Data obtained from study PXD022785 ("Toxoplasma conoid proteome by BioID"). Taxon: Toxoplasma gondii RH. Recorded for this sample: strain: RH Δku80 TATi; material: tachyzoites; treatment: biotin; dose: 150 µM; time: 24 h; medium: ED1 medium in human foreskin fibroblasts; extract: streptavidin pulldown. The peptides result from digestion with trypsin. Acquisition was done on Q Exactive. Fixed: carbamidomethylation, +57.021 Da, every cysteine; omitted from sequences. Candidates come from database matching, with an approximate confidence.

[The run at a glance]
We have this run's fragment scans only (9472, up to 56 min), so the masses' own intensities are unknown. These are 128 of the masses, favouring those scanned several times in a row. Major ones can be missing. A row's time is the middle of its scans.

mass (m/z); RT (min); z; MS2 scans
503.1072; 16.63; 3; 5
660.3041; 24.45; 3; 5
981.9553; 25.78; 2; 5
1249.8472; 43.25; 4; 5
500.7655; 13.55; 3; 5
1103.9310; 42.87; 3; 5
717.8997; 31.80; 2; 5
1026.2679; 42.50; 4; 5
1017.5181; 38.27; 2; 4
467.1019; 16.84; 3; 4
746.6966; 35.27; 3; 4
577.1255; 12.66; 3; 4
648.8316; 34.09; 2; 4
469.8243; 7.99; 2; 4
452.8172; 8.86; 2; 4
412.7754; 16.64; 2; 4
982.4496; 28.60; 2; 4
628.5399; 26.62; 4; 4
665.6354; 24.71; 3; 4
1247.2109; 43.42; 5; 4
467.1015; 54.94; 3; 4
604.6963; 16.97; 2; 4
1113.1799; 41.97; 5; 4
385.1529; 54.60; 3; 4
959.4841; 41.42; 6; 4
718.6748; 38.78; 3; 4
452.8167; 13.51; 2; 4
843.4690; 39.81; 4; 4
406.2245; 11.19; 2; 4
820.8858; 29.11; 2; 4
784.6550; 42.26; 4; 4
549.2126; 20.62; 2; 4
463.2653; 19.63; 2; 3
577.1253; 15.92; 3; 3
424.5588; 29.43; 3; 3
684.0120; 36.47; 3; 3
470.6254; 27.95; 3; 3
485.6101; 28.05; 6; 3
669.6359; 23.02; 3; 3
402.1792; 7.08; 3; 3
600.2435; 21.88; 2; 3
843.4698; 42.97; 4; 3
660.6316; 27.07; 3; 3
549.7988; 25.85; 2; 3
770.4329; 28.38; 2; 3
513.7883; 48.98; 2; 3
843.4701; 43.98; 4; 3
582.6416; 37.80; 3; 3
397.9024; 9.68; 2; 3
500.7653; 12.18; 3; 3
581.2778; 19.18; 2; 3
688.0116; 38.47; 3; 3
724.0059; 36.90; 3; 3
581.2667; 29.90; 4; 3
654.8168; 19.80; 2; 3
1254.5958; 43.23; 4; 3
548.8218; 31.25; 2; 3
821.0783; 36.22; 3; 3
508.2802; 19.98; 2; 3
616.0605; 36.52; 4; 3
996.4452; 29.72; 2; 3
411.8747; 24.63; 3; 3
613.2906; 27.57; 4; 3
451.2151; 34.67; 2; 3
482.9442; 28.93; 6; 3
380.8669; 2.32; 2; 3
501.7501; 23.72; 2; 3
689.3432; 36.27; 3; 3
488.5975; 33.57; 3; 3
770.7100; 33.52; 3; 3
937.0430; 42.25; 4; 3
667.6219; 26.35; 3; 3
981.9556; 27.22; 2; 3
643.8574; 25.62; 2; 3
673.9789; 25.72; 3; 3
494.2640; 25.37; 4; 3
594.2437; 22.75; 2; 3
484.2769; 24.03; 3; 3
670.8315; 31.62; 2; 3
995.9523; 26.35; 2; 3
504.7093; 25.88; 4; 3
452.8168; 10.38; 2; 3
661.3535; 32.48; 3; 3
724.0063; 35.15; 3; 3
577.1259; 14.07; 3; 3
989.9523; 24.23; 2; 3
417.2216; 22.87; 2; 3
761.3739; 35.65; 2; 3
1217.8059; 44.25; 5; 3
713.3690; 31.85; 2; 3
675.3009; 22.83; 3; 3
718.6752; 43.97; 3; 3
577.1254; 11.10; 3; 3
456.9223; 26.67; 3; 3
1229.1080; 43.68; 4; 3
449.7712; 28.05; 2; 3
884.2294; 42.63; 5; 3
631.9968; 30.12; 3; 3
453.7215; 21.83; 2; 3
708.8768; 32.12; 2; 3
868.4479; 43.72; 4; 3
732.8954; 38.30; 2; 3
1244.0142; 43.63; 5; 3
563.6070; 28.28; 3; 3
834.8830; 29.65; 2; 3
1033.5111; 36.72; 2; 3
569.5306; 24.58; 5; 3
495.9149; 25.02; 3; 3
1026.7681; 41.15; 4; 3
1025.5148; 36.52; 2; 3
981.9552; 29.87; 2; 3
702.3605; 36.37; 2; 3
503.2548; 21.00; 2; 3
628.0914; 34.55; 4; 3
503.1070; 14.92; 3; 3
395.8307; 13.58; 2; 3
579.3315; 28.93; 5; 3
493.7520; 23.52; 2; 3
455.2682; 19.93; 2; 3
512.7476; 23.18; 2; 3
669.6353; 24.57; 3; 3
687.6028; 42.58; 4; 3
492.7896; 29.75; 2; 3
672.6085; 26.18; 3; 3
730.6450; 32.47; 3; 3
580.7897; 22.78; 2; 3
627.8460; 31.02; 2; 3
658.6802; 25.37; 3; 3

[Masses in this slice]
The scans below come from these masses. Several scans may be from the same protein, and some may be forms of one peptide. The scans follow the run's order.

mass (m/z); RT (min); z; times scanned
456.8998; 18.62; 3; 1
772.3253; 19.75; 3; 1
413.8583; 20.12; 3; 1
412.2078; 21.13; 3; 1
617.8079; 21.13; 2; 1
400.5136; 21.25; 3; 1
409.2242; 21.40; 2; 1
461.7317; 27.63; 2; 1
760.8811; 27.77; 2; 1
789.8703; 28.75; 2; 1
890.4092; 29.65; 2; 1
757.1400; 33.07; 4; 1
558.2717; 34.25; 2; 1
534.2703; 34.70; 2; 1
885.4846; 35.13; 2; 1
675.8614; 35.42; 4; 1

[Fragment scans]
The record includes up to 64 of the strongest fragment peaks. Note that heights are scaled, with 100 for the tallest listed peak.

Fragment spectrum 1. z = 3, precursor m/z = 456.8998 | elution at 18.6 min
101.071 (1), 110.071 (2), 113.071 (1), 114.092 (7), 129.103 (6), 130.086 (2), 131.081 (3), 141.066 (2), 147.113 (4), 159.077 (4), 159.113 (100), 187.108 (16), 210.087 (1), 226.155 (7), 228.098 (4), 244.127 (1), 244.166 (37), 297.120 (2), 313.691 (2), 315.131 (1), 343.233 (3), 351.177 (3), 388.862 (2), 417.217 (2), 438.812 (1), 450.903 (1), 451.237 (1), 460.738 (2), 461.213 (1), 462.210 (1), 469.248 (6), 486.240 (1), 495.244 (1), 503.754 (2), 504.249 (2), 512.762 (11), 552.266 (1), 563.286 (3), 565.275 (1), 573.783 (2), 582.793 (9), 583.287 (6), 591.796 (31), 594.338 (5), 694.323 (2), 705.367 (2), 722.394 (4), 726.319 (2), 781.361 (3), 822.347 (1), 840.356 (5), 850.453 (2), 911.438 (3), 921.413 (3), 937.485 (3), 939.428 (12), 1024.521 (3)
Identified fragments:
- imm(Q), 101.07
- imm(H), 110.07
- y1-H2O, 129.10
- y1-NH3, 130.09
- int(GT-CO), 131.08
- int(GT-H2O), 141.07
- y1, 147.11
- int(GT), 159.08
- a2, 159.11
- b2, 187.11
- y2-H2O, 226.16
- b3, 244.13
- y2, 244.17
- y3, 343.23
- int(HNV), 351.18
- y7-NH3++, 417.22
- y8-NH3++, 460.74
- y8++, 469.25
- y9-H2O++, 503.75
- y9-NH3++, 504.25
- y9++, 512.76
- y10++, 563.29
- y11-H2O++, 582.79
- y11-NH3++, 583.29
- y11++, 591.80
- y5, 594.34
- y6-NH3, 705.37
- y6, 722.39
- y7, 850.45
- y8, 937.49
- y9, 1024.52
Interpretation: SVGTSSQQHNVPK
Assignment confidence: firm
From: Eukaryotic translation initiation factor 3 subunit 5, putative (BN1205_068970, B9PN38)

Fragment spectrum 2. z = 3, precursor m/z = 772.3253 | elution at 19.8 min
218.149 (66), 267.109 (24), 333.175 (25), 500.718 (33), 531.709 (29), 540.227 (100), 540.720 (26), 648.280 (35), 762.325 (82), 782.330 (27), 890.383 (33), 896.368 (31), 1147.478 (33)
Identified fragments:
- y2, 218.15
- b2, 267.11
- y3, 333.18
- y9-H2O++, 500.72
- b10-H2O++, 540.23
- b10-NH3++, 540.72
- y6, 648.28
- y7, 762.33
- b7, 782.33
- y8, 890.38
- b8, 896.37
- y10, 1147.48
Interpretation: EHVESAENNSAEQQNGEEDAK
Assignment confidence: good
From: leucine--tRNA ligase (TGVEG_292080, V4ZJI5)

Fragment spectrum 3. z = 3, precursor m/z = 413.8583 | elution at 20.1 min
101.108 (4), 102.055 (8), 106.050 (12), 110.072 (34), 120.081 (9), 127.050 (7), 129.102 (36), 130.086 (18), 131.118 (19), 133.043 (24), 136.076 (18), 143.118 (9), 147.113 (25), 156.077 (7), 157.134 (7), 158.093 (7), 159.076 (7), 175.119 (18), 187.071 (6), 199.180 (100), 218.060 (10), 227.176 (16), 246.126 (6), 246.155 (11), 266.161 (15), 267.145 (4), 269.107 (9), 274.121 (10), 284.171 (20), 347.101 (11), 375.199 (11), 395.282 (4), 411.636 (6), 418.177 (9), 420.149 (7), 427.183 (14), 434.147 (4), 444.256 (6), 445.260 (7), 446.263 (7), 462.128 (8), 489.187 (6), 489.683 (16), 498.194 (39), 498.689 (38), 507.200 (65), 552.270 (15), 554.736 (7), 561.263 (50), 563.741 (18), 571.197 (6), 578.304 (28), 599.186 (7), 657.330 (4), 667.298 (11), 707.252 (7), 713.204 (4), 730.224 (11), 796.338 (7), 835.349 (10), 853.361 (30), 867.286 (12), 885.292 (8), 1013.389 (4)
Identified fragments:
- imm(K), 101.11
- imm(E), 102.06
- imm(H), 110.07
- y1-H2O, 129.10
- y1-NH3, 130.09
- imm(C(cam)), 133.04
- y1, 147.11
- int(GE-CO), 159.08
- int(GE), 187.07
- a2, 199.18
- int(CG), 218.06
- b2, 227.18
- int(LC-CO), 246.13
- y2-H2O, 266.16
- y2-NH3, 267.15
- int(HM), 269.11
- int(LC), 274.12
- y2, 284.17
- int(CGE), 347.10
- y7-H2O++, 418.18
- y7++, 427.18
- int(CGED), 462.13
- y8-H2O++, 498.19
- y8-NH3++, 498.69
- y8++, 507.20
- y4, 552.27
- y9-H2O++, 554.74
- y9++, 563.74
- y5, 667.30
- y6, 796.34
- y7-H2O, 835.35
- y7, 853.36
- y8, 1013.39
Interpretation: LLCGEDHMHK
Assignment confidence: firm
From: leucine--tRNA ligase (TGVEG_292080, V4ZJI5)

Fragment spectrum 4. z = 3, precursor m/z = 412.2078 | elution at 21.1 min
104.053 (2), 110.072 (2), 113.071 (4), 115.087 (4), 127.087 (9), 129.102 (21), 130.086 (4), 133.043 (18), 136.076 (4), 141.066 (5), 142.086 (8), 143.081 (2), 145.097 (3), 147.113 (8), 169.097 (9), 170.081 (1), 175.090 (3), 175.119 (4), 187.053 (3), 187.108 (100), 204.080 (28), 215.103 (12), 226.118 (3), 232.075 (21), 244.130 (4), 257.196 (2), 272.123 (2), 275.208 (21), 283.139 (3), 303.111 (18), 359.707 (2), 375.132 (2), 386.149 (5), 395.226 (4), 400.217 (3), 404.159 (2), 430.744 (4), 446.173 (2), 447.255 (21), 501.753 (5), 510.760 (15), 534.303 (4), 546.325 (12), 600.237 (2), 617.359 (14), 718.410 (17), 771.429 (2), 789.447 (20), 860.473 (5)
Identified fragments:
- int(AA-CO), 115.09
- y1-H2O, 129.10
- y1-NH3, 130.09
- imm(C(cam)), 133.04
- int(AA), 143.08
- y1, 147.11
- a2, 187.11
- int(CA-CO), 204.08
- b2, 215.10
- int(CA), 232.08
- int(DK), 244.13
- y2-H2O, 257.20
- int(VGD), 272.12
- y2, 275.21
- int(CAA), 303.11
- y7++, 359.71
- b3, 375.13
- y8++, 395.23
- int(VGDK), 400.22
- int(CAAT), 404.16
- y9++, 430.74
- b4, 446.17
- y4, 447.26
- y10-H2O++, 501.75
- y10++, 510.76
- y5, 546.33
- b6-H2O, 600.24
- y6, 617.36
- y7, 718.41
- y8-H2O, 771.43
- y8, 789.45
- y9, 860.47
Interpretation: DVCAATAVGDKK
Assignment confidence: firm
From: 2-oxoglutarate dehydrogenase, mitochondrial (BN1205_103920, A0A125YTY5)

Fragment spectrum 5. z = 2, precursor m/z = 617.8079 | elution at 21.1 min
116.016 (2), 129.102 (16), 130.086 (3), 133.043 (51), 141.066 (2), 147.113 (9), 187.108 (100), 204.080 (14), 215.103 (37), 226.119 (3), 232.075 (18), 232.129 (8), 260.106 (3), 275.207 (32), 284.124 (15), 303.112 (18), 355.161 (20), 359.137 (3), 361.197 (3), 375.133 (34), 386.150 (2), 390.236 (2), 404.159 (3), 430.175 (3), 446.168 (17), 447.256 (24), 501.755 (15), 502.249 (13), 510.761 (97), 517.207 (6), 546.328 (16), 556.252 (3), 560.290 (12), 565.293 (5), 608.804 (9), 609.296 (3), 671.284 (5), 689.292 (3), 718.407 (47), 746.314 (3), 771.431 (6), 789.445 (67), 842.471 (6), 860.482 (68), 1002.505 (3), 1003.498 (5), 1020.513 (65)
The same neutral mass as scan 4, in a different charge state and at about the same time. Shared peaks include scan 4's y1, y2, y4, y5, y7, y8, y9 and y10++.
Identified fragments:
- y1-H2O, 129.10
- y1-NH3, 130.09
- imm(C(cam)), 133.04
- y1, 147.11
- a2, 187.11
- int(CA-CO), 204.08
- b2, 215.10
- int(CA), 232.08
- int(VC), 260.11
- y2, 275.21
- int(CAA), 303.11
- b3, 375.13
- y3, 390.24
- int(CAAT), 404.16
- b4, 446.17
- y4, 447.26
- y10-H2O++, 501.76
- y10-NH3++, 502.25
- y10++, 510.76
- b5, 517.21
- y5, 546.33
- y11++, 560.29
- p-H2O++, 608.80
- p-NH3++, 609.30
- b7-H2O, 671.28
- b7, 689.29
- y7, 718.41
- y8-H2O, 771.43
- y8, 789.45
- y9-H2O, 842.47
- y9, 860.48
- y10-H2O, 1002.51
- y10, 1020.51
Interpretation: DVCAATAVGDKK
Assignment confidence: firm
From: 2-oxoglutarate dehydrogenase, mitochondrial (BN1205_103920, A0A125YTY5)

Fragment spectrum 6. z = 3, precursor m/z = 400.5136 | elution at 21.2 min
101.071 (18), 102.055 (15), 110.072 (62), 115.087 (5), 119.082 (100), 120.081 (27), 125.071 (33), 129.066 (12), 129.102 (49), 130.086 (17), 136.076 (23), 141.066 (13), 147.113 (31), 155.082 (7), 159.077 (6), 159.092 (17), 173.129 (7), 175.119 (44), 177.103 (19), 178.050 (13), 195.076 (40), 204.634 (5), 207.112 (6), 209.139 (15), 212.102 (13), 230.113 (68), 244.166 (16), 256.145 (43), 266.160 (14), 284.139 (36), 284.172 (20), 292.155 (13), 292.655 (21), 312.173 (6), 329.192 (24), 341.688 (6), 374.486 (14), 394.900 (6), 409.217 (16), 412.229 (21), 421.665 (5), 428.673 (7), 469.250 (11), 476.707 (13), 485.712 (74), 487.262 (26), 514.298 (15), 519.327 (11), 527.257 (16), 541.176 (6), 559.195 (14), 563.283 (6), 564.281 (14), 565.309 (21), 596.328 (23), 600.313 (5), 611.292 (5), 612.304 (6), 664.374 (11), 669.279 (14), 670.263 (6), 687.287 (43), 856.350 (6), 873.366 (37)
Identified fragments:
- imm(Q), 101.07
- imm(H), 110.07
- y1-H2O, 129.10
- y1-NH3, 130.09
- y1, 147.11
- imm(W), 159.09
- b2-H2O, 212.10
- b2, 230.11
- y2-H2O, 266.16
- y2, 284.17
- y4, 412.23
- y7-NH3++, 428.67
- y8-H2O++, 476.71
- y8++, 485.71
- y5, 527.26
- int(PWCD), 559.20
- y6-H2O, 669.28
- y6-NH3, 670.26
- y6, 687.29
- y7, 873.37
Interpretation: TQPWCDGAHK
Assignment confidence: firm
From: Zinc finger CDGSH-type domain-containing protein (BN1205_057290, B9PWU0)

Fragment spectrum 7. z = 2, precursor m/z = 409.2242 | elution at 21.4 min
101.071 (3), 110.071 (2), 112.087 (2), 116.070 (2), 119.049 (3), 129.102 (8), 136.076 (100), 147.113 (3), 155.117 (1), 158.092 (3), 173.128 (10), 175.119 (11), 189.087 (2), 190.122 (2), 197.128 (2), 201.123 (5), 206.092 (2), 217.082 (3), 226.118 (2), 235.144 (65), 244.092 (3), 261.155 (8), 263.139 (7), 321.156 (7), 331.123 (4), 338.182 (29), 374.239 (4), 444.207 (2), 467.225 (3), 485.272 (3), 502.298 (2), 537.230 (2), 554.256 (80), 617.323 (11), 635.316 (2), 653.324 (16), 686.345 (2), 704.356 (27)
Identified fragments:
- imm(Q), 101.07
- y1-H2O, 129.10
- y1, 147.11
- a2, 173.13
- b2, 201.12
- y2, 261.16
- int(SDQ), 331.12
- y3, 374.24
- b4, 444.21
- y4-NH3, 485.27
- y4, 502.30
- y5, 617.32
- b6-H2O, 653.32
- y6-H2O, 686.35
- y6, 704.36
Interpretation: LSDQLNK
Assignment confidence: firm
From: Eukaryotic translation initiation factor 3 subunit 5, putative (BN1205_068970, B9PN38)

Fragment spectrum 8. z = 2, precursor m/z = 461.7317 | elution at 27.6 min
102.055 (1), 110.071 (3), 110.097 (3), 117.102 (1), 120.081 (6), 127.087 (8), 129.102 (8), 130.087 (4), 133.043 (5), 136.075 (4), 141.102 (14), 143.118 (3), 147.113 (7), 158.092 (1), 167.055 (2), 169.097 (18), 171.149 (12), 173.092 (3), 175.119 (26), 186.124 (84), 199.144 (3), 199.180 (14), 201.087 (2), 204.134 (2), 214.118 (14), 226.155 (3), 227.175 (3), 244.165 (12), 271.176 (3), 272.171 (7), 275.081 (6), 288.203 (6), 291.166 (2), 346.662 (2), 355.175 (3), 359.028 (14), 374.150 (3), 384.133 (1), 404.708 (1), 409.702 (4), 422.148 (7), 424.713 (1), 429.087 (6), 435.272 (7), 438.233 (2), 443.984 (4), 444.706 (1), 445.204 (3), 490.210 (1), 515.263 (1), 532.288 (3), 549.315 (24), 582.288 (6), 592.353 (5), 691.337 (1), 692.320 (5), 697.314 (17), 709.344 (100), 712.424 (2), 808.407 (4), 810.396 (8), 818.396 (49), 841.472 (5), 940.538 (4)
Identified fragments:
- imm(F), 120.08
- imm(C(cam)), 133.04
- y1-NH3, 158.09
- y1, 175.12
- a2, 186.12
- b2, 214.12
- y2-NH3, 271.18
- int(CN), 275.08
- y2, 288.20
- y5-NH3++, 346.66
- y5++, 355.18
- b3, 374.15
- y6++, 404.71
- int(CNF), 422.15
- y3, 435.27
- y4-NH3, 532.29
- y4, 549.32
- y5-NH3, 692.32
- y5, 709.34
- y6, 808.41
Interpretation: NVCNFIR
Assignment confidence: firm
From: 2-oxoglutarate dehydrogenase, mitochondrial (BN1205_103920, A0A125YTY5)

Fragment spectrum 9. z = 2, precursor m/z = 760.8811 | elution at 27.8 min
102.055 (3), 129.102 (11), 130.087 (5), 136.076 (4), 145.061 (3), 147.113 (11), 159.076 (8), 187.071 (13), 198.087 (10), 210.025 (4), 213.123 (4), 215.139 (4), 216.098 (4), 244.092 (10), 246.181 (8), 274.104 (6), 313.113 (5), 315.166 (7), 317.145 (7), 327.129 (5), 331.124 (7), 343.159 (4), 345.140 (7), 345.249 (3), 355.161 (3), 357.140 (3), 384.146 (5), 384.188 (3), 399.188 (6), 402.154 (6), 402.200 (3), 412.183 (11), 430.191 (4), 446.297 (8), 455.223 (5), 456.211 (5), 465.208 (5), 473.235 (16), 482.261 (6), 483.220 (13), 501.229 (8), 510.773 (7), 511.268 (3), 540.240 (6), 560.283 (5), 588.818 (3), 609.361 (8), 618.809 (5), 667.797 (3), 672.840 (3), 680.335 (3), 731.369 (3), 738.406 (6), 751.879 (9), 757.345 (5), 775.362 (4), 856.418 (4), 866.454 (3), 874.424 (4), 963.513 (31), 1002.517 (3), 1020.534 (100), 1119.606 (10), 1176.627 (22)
Identified fragments:
- imm(E), 102.06
- y1-H2O, 129.10
- y1-NH3, 130.09
- imm(Y), 136.08
- int(SG), 145.06
- y1, 147.11
- b2, 159.08
- int(GE), 187.07
- b3-H2O, 198.09
- b3, 216.10
- int(GEG), 244.09
- y2, 246.18
- int(SGE), 274.10
- a4, 317.15
- b4-H2O, 327.13
- int(SGEG), 331.12
- int(GEGV), 343.16
- b4, 345.14
- y3, 345.25
- int(PQE), 355.16
- int(GPQE), 412.18
- y4, 446.30
- a6, 473.24
- y8++, 482.26
- b6-H2O, 483.22
- b6, 501.23
- y9++, 510.77
- b7-H2O, 540.24
- y11++, 588.82
- y5, 609.36
- y13-H2O++, 672.84
- y6, 738.41
- p-H2O++, 751.88
- y7, 866.45
- y8, 963.51
- y9-H2O, 1002.52
- y9, 1020.53
- y10, 1119.61
- y11, 1176.63
Interpretation: ASGEGVGPQEYTVVK
Assignment confidence: firm
From: leucine--tRNA ligase (TGVEG_292080, V4ZJI5)

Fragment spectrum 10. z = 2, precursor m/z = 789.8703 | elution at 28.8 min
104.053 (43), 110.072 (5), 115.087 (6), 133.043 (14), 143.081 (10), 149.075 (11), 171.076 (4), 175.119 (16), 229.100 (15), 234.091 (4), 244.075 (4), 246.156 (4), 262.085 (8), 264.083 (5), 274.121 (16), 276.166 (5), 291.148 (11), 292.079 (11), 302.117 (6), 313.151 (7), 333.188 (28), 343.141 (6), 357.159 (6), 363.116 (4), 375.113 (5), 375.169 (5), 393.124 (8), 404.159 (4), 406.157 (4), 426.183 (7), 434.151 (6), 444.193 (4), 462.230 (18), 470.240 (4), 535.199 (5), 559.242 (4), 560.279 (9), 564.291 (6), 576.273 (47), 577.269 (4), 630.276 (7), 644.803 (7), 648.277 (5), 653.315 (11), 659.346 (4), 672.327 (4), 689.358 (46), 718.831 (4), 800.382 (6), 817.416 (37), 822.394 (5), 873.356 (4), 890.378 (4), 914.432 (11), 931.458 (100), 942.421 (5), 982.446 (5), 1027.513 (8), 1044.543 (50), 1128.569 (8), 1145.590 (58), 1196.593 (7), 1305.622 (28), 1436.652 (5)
Identified fragments:
- imm(M), 104.05
- a2, 115.09
- imm(C(cam)), 133.04
- b2, 143.08
- y1, 175.12
- int(CT-CO), 234.09
- int(CT-H2O), 244.08
- int(CT), 262.09
- int(MC-CO), 264.08
- b3, 274.12
- y2, 276.17
- int(MC), 292.08
- y3, 333.19
- int(CTL-H2O), 357.16
- int(AMC), 363.12
- int(MCT-H2O), 375.11
- int(CTL), 375.17
- int(MCT), 393.12
- a4, 406.16
- b4, 434.15
- y4, 462.23
- b5, 535.20
- y5-NH3, 559.24
- y10-H2O++, 564.29
- y5, 576.27
- b6-H2O, 630.28
- y11-NH3++, 644.80
- y11++, 653.32
- y6-NH3, 672.33
- y6, 689.36
- y12++, 718.83
- y7-NH3, 800.38
- y7, 817.42
- b8-NH3, 873.36
- b8, 890.38
- y8-NH3, 914.43
- y8, 931.46
- y9-NH3, 1027.51
- y9, 1044.54
- y10-NH3, 1128.57
- y10, 1145.59
- y11, 1305.62
- y12, 1436.65
Interpretation: AAMCTLNQLNEGTR
Assignment confidence: firm
From: 2-oxoglutarate dehydrogenase, mitochondrial (BN1205_103920, A0A125YTY5)

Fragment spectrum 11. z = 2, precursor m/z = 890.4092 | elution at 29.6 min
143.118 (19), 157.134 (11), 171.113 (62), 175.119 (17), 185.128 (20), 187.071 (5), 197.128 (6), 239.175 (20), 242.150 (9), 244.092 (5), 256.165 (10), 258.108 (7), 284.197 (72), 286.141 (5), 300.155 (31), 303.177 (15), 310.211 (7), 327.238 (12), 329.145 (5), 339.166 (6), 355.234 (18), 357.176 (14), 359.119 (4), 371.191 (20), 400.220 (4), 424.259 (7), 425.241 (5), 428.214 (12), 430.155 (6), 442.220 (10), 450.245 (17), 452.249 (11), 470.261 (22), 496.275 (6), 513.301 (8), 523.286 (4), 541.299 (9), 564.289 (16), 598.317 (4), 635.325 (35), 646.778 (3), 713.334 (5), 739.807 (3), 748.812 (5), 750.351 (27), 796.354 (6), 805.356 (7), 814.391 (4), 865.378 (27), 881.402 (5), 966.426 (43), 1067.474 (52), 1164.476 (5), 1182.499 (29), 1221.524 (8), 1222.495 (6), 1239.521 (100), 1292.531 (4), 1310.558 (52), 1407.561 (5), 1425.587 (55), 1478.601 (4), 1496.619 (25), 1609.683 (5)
Identified fragments:
- a2, 143.12
- int(AL-CO), 157.13
- b2, 171.11
- y1, 175.12
- int(AL), 185.13
- int(AD), 187.07
- int(DAG), 244.09
- int(ALA), 256.17
- int(ADA), 258.11
- b3, 284.20
- int(LAD), 300.16
- y2, 303.18
- a4, 327.24
- b4, 355.23
- int(DAGD), 359.12
- int(ALAD), 371.19
- y3, 450.25
- b5-H2O, 452.25
- b5, 470.26
- a6, 513.30
- b6-H2O, 523.29
- b6, 541.30
- y4, 564.29
- b7, 598.32
- y5, 635.33
- y12-H2O++, 646.78
- y14-H2O++, 739.81
- y14++, 748.81
- y6, 750.35
- y15-H2O++, 796.35
- y15++, 805.36
- b9, 814.39
- y7, 865.38
- p-H2O++, 881.40
- y8, 966.43
- y9, 1067.47
- y10, 1182.50
- y11-NH3, 1222.50
- y11, 1239.52
- y12, 1310.56
- y13, 1425.59
- y14-H2O, 1478.60
- y14, 1496.62
Interpretation: VALADAGDTTDDANFQR
Assignment confidence: firm
From: leucine--tRNA ligase (TGVEG_292080, V4ZJI5)

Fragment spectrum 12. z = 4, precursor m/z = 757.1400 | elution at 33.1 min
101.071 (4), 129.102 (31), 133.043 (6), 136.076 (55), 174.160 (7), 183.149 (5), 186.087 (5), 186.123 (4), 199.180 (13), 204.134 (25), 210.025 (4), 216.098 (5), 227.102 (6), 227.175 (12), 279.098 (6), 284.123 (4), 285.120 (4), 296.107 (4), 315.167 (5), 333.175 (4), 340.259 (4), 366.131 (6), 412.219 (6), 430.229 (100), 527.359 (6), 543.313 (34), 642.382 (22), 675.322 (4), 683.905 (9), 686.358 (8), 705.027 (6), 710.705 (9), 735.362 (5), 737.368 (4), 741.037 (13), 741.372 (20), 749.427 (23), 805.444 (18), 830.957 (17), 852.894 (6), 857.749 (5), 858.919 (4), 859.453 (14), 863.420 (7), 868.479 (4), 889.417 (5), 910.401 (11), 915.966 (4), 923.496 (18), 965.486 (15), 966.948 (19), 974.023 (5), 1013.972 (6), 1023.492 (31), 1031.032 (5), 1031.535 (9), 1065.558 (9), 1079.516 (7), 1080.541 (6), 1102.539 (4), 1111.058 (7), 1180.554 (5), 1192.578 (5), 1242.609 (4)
Identified fragments:
- imm(Q), 101.07
- y1-H2O, 129.10
- imm(C(cam)), 133.04
- imm(Y), 136.08
- int(GQ), 186.09
- y2-H2O, 186.12
- y2, 204.13
- int(TN), 216.10
- int(PE), 227.10
- int(PEG), 284.12
- y3-H2O, 315.17
- y3, 333.18
- y4-H2O, 412.22
- y4, 430.23
- b5, 527.36
- y5, 543.31
- y6, 642.38
- b13++, 683.91
- b20+++, 741.04
- b20+++ 13C, 741.37
- b14++, 749.43
- y7, 805.44
- b15++, 830.96
- b17++, 923.50
- y8, 965.49
- b18++, 974.02
- b19++, 1031.03
- b19++ 13C, 1031.54
- y9, 1079.52
- b20-NH3++, 1102.54
- b20++, 1111.06
- y10, 1180.55
- b21++, 1192.58
Interpretation: KVSLVAATLRPETMYGQTNCYVLPEGK
Assignment confidence: firm
From: leucine--tRNA ligase (TGVEG_292080, V4ZJI5)

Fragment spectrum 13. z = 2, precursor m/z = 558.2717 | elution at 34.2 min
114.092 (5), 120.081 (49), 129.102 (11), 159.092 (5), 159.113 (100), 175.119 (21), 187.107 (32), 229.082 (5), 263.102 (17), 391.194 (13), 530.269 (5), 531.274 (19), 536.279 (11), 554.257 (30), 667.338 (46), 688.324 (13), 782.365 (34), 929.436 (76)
Identified fragments:
- imm(F), 120.08
- a2, 159.11
- y1, 175.12
- b2, 187.11
- int(FD), 263.10
- y3, 391.19
- y4, 554.26
- y5, 667.34
- y6, 782.37
- y7, 929.44
Interpretation: SVFDIYSER
Assignment confidence: firm
From: 2-oxoglutarate dehydrogenase, mitochondrial (BN1205_103920, A0A125YTY5)

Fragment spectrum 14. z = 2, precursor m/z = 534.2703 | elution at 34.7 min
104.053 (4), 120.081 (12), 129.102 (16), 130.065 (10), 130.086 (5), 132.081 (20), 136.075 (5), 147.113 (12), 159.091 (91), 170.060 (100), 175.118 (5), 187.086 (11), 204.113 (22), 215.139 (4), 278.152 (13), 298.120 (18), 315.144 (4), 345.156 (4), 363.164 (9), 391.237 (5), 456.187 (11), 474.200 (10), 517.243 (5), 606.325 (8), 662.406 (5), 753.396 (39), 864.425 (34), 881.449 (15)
Identified fragments:
- imm(M), 104.05
- imm(F), 120.08
- y1-H2O, 129.10
- y1-NH3, 130.09
- y1, 147.11
- imm(W), 159.09
- int(TL), 215.14
- y2, 278.15
- b2-NH3, 298.12
- b2, 315.14
- int(FNT-H2O), 345.16
- int(FNT), 363.16
- y3, 391.24
- y5, 606.33
- y6, 753.40
- y7-NH3, 864.43
- y7, 881.45
Interpretation: WQFNTLMK
Assignment confidence: firm
From: leucine--tRNA ligase (TGVEG_292080, V4ZJI5)

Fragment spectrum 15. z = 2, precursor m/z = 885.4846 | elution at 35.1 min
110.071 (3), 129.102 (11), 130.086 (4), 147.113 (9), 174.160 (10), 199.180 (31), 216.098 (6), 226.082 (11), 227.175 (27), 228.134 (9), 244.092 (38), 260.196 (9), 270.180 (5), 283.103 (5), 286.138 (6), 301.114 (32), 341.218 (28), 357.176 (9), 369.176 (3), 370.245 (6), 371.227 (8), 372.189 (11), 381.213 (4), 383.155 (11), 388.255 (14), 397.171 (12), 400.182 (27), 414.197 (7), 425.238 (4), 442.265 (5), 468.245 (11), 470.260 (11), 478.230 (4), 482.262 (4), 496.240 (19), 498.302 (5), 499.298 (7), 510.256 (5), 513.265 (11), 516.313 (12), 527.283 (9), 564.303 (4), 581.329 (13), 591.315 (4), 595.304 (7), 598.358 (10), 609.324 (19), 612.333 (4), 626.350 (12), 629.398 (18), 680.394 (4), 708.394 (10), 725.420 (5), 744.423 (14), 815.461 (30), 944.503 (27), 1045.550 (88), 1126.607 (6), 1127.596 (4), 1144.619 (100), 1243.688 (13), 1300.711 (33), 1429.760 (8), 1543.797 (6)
Identified fragments:
- y1-H2O, 129.10
- y1-NH3, 130.09
- y1, 147.11
- a2, 199.18
- int(NE-CO), 216.10
- int(NE-H2O), 226.08
- b2, 227.18
- int(LN), 228.13
- int(NE), 244.09
- y2, 260.20
- int(NEG-H2O), 283.10
- int(EGV), 286.14
- int(NEG), 301.11
- b3, 341.22
- int(LNE), 357.18
- y3-H2O, 370.25
- y3-NH3, 371.23
- y3, 388.26
- int(NEGV), 400.18
- int(LNEG), 414.20
- a4, 442.27
- b4, 470.26
- y4-H2O, 498.30
- b5-NH3, 510.26
- y4, 516.31
- b5, 527.28
- y10-NH3++, 564.30
- a6, 598.36
- b6-NH3, 609.32
- b6, 626.35
- y5, 629.40
- b7-NH3, 708.39
- b7, 725.42
- y6, 744.42
- y7, 815.46
- y8, 944.50
- y9, 1045.55
- y10-H2O, 1126.61
- y10-NH3, 1127.60
- y10, 1144.62
- y11, 1243.69
- y12, 1300.71
- y13, 1429.76
- y14, 1543.80
Interpretation: LLNEGVVTEADLQQLK
Assignment confidence: firm
From: 2-oxoglutarate dehydrogenase, mitochondrial (BN1205_103920, A0A125YTY5)

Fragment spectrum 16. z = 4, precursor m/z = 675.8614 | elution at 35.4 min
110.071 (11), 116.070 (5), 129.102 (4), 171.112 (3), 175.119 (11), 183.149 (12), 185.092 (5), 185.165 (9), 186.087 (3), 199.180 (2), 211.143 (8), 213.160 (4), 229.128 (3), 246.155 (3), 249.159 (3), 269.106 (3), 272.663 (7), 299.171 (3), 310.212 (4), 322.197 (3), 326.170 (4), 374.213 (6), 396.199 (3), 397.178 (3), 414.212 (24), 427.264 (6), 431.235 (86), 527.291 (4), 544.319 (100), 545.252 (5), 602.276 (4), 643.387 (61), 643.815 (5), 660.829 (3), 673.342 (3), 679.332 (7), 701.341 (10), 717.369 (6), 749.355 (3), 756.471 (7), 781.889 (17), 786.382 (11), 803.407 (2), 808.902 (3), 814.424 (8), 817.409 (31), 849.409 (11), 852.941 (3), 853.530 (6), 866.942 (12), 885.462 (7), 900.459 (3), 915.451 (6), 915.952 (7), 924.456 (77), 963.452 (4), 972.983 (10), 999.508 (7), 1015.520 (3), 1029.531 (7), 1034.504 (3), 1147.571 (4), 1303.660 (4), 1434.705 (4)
Identified fragments:
- imm(H), 110.07
- int(AV), 171.11
- y1, 175.12
- int(PL-CO), 183.15
- int(PS), 185.09
- int(VL-CO), 185.17
- int(AN), 186.09
- int(PL), 211.14
- int(VL), 213.16
- y2-NH3, 229.13
- y2, 246.16
- a2, 249.16
- int(HM), 269.11
- y5++, 272.66
- int(LAN), 299.17
- int(PLV), 310.21
- y6++, 322.20
- int(DPL), 326.17
- y3, 374.21
- b3-H2O, 396.20
- b3, 414.21
- y8++, 427.26
- y4, 431.24
- y5-NH3, 527.29
- y5, 544.32
- b4, 545.25
- b5, 602.28
- y6, 643.39
- b12++, 660.83
- a6, 673.34
- b6, 701.34
- b13++, 717.37
- y7, 756.47
- b14++, 781.89
- b15-NH3++, 808.90
- b7, 814.42
- b15++, 817.41
- y8, 853.53
- b16++, 866.94
- b8, 885.46
- b17-H2O++, 915.45
- b17-NH3++, 915.95
- b17++, 924.46
- b18++, 972.98
- b9, 999.51
- b19++, 1029.53
Interpretation: YIHMGVLANPSHLEAVDPLVIGQAR
Assignment confidence: firm
From: 2-oxoglutarate dehydrogenase, mitochondrial (BN1205_103920, A0A125YTY5)

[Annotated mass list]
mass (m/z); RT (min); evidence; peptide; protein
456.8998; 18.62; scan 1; SVGTSSQQHNVPK; Eukaryotic translation initiation factor 3 subunit 5, putative (B9PN38)
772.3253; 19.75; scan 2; EHVESAENNSAEQQNGEEDAK; leucine--tRNA ligase (V4ZJI5)
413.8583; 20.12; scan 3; LLCGEDHMHK; leucine--tRNA ligase (V4ZJI5)
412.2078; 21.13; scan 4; DVCAATAVGDKK; 2-oxoglutarate dehydrogenase, mitochondrial (A0A125YTY5)
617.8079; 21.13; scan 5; DVCAATAVGDKK; 2-oxoglutarate dehydrogenase, mitochondrial (A0A125YTY5)
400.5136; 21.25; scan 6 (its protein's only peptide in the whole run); TQPWCDGAHK; Zinc finger CDGSH-type domain-containing protein (B9PWU0) (rests on one peptide)
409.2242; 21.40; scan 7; LSDQLNK; Eukaryotic translation initiation factor 3 subunit 5, putative (B9PN38)
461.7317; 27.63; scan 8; NVCNFIR; 2-oxoglutarate dehydrogenase, mitochondrial (A0A125YTY5)
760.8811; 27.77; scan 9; ASGEGVGPQEYTVVK; leucine--tRNA ligase (V4ZJI5)
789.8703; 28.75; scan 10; AAMCTLNQLNEGTR; 2-oxoglutarate dehydrogenase, mitochondrial (A0A125YTY5)
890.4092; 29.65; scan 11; VALADAGDTTDDANFQR; leucine--tRNA ligase (V4ZJI5)
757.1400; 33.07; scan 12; KVSLVAATLRPETMYGQTNCYVLPEGK; leucine--tRNA ligase (V4ZJI5)
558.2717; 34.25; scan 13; SVFDIYSER; 2-oxoglutarate dehydrogenase, mitochondrial (A0A125YTY5)
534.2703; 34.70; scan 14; WQFNTLMK; leucine--tRNA ligase (V4ZJI5)
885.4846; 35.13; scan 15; LLNEGVVTEADLQQLK; 2-oxoglutarate dehydrogenase, mitochondrial (A0A125YTY5)
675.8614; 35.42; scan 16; YIHMGVLANPSHLEAVDPLVIGQAR; 2-oxoglutarate dehydrogenase, mitochondrial (A0A125YTY5)

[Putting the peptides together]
- Scans 1 and 7: 2 peptides of Eukaryotic translation initiation factor 3 subunit 5, putative (BN1205_068970, B9PN38). These scans cover residues 8-20 and 266-272 of its 346 residues.
- Scans 2, 3, 9, 11, 12 and 14: 6 peptides of leucine--tRNA ligase (TGVEG_292080, V4ZJI5). These scans cover residues 228-248, 327-334, 361-375, 408-434, 917-933 and 1012-1021 of its 1261 residues.
- Scans 4, 5, 8, 10, 13, 15 and 16: 6 peptides of 2-oxoglutarate dehydrogenase, mitochondrial (BN1205_103920, A0A125YTY5). These scans cover residues 298-304, 437-461, 607-631, 939-952 and 1071-1082 of its 1116 residues.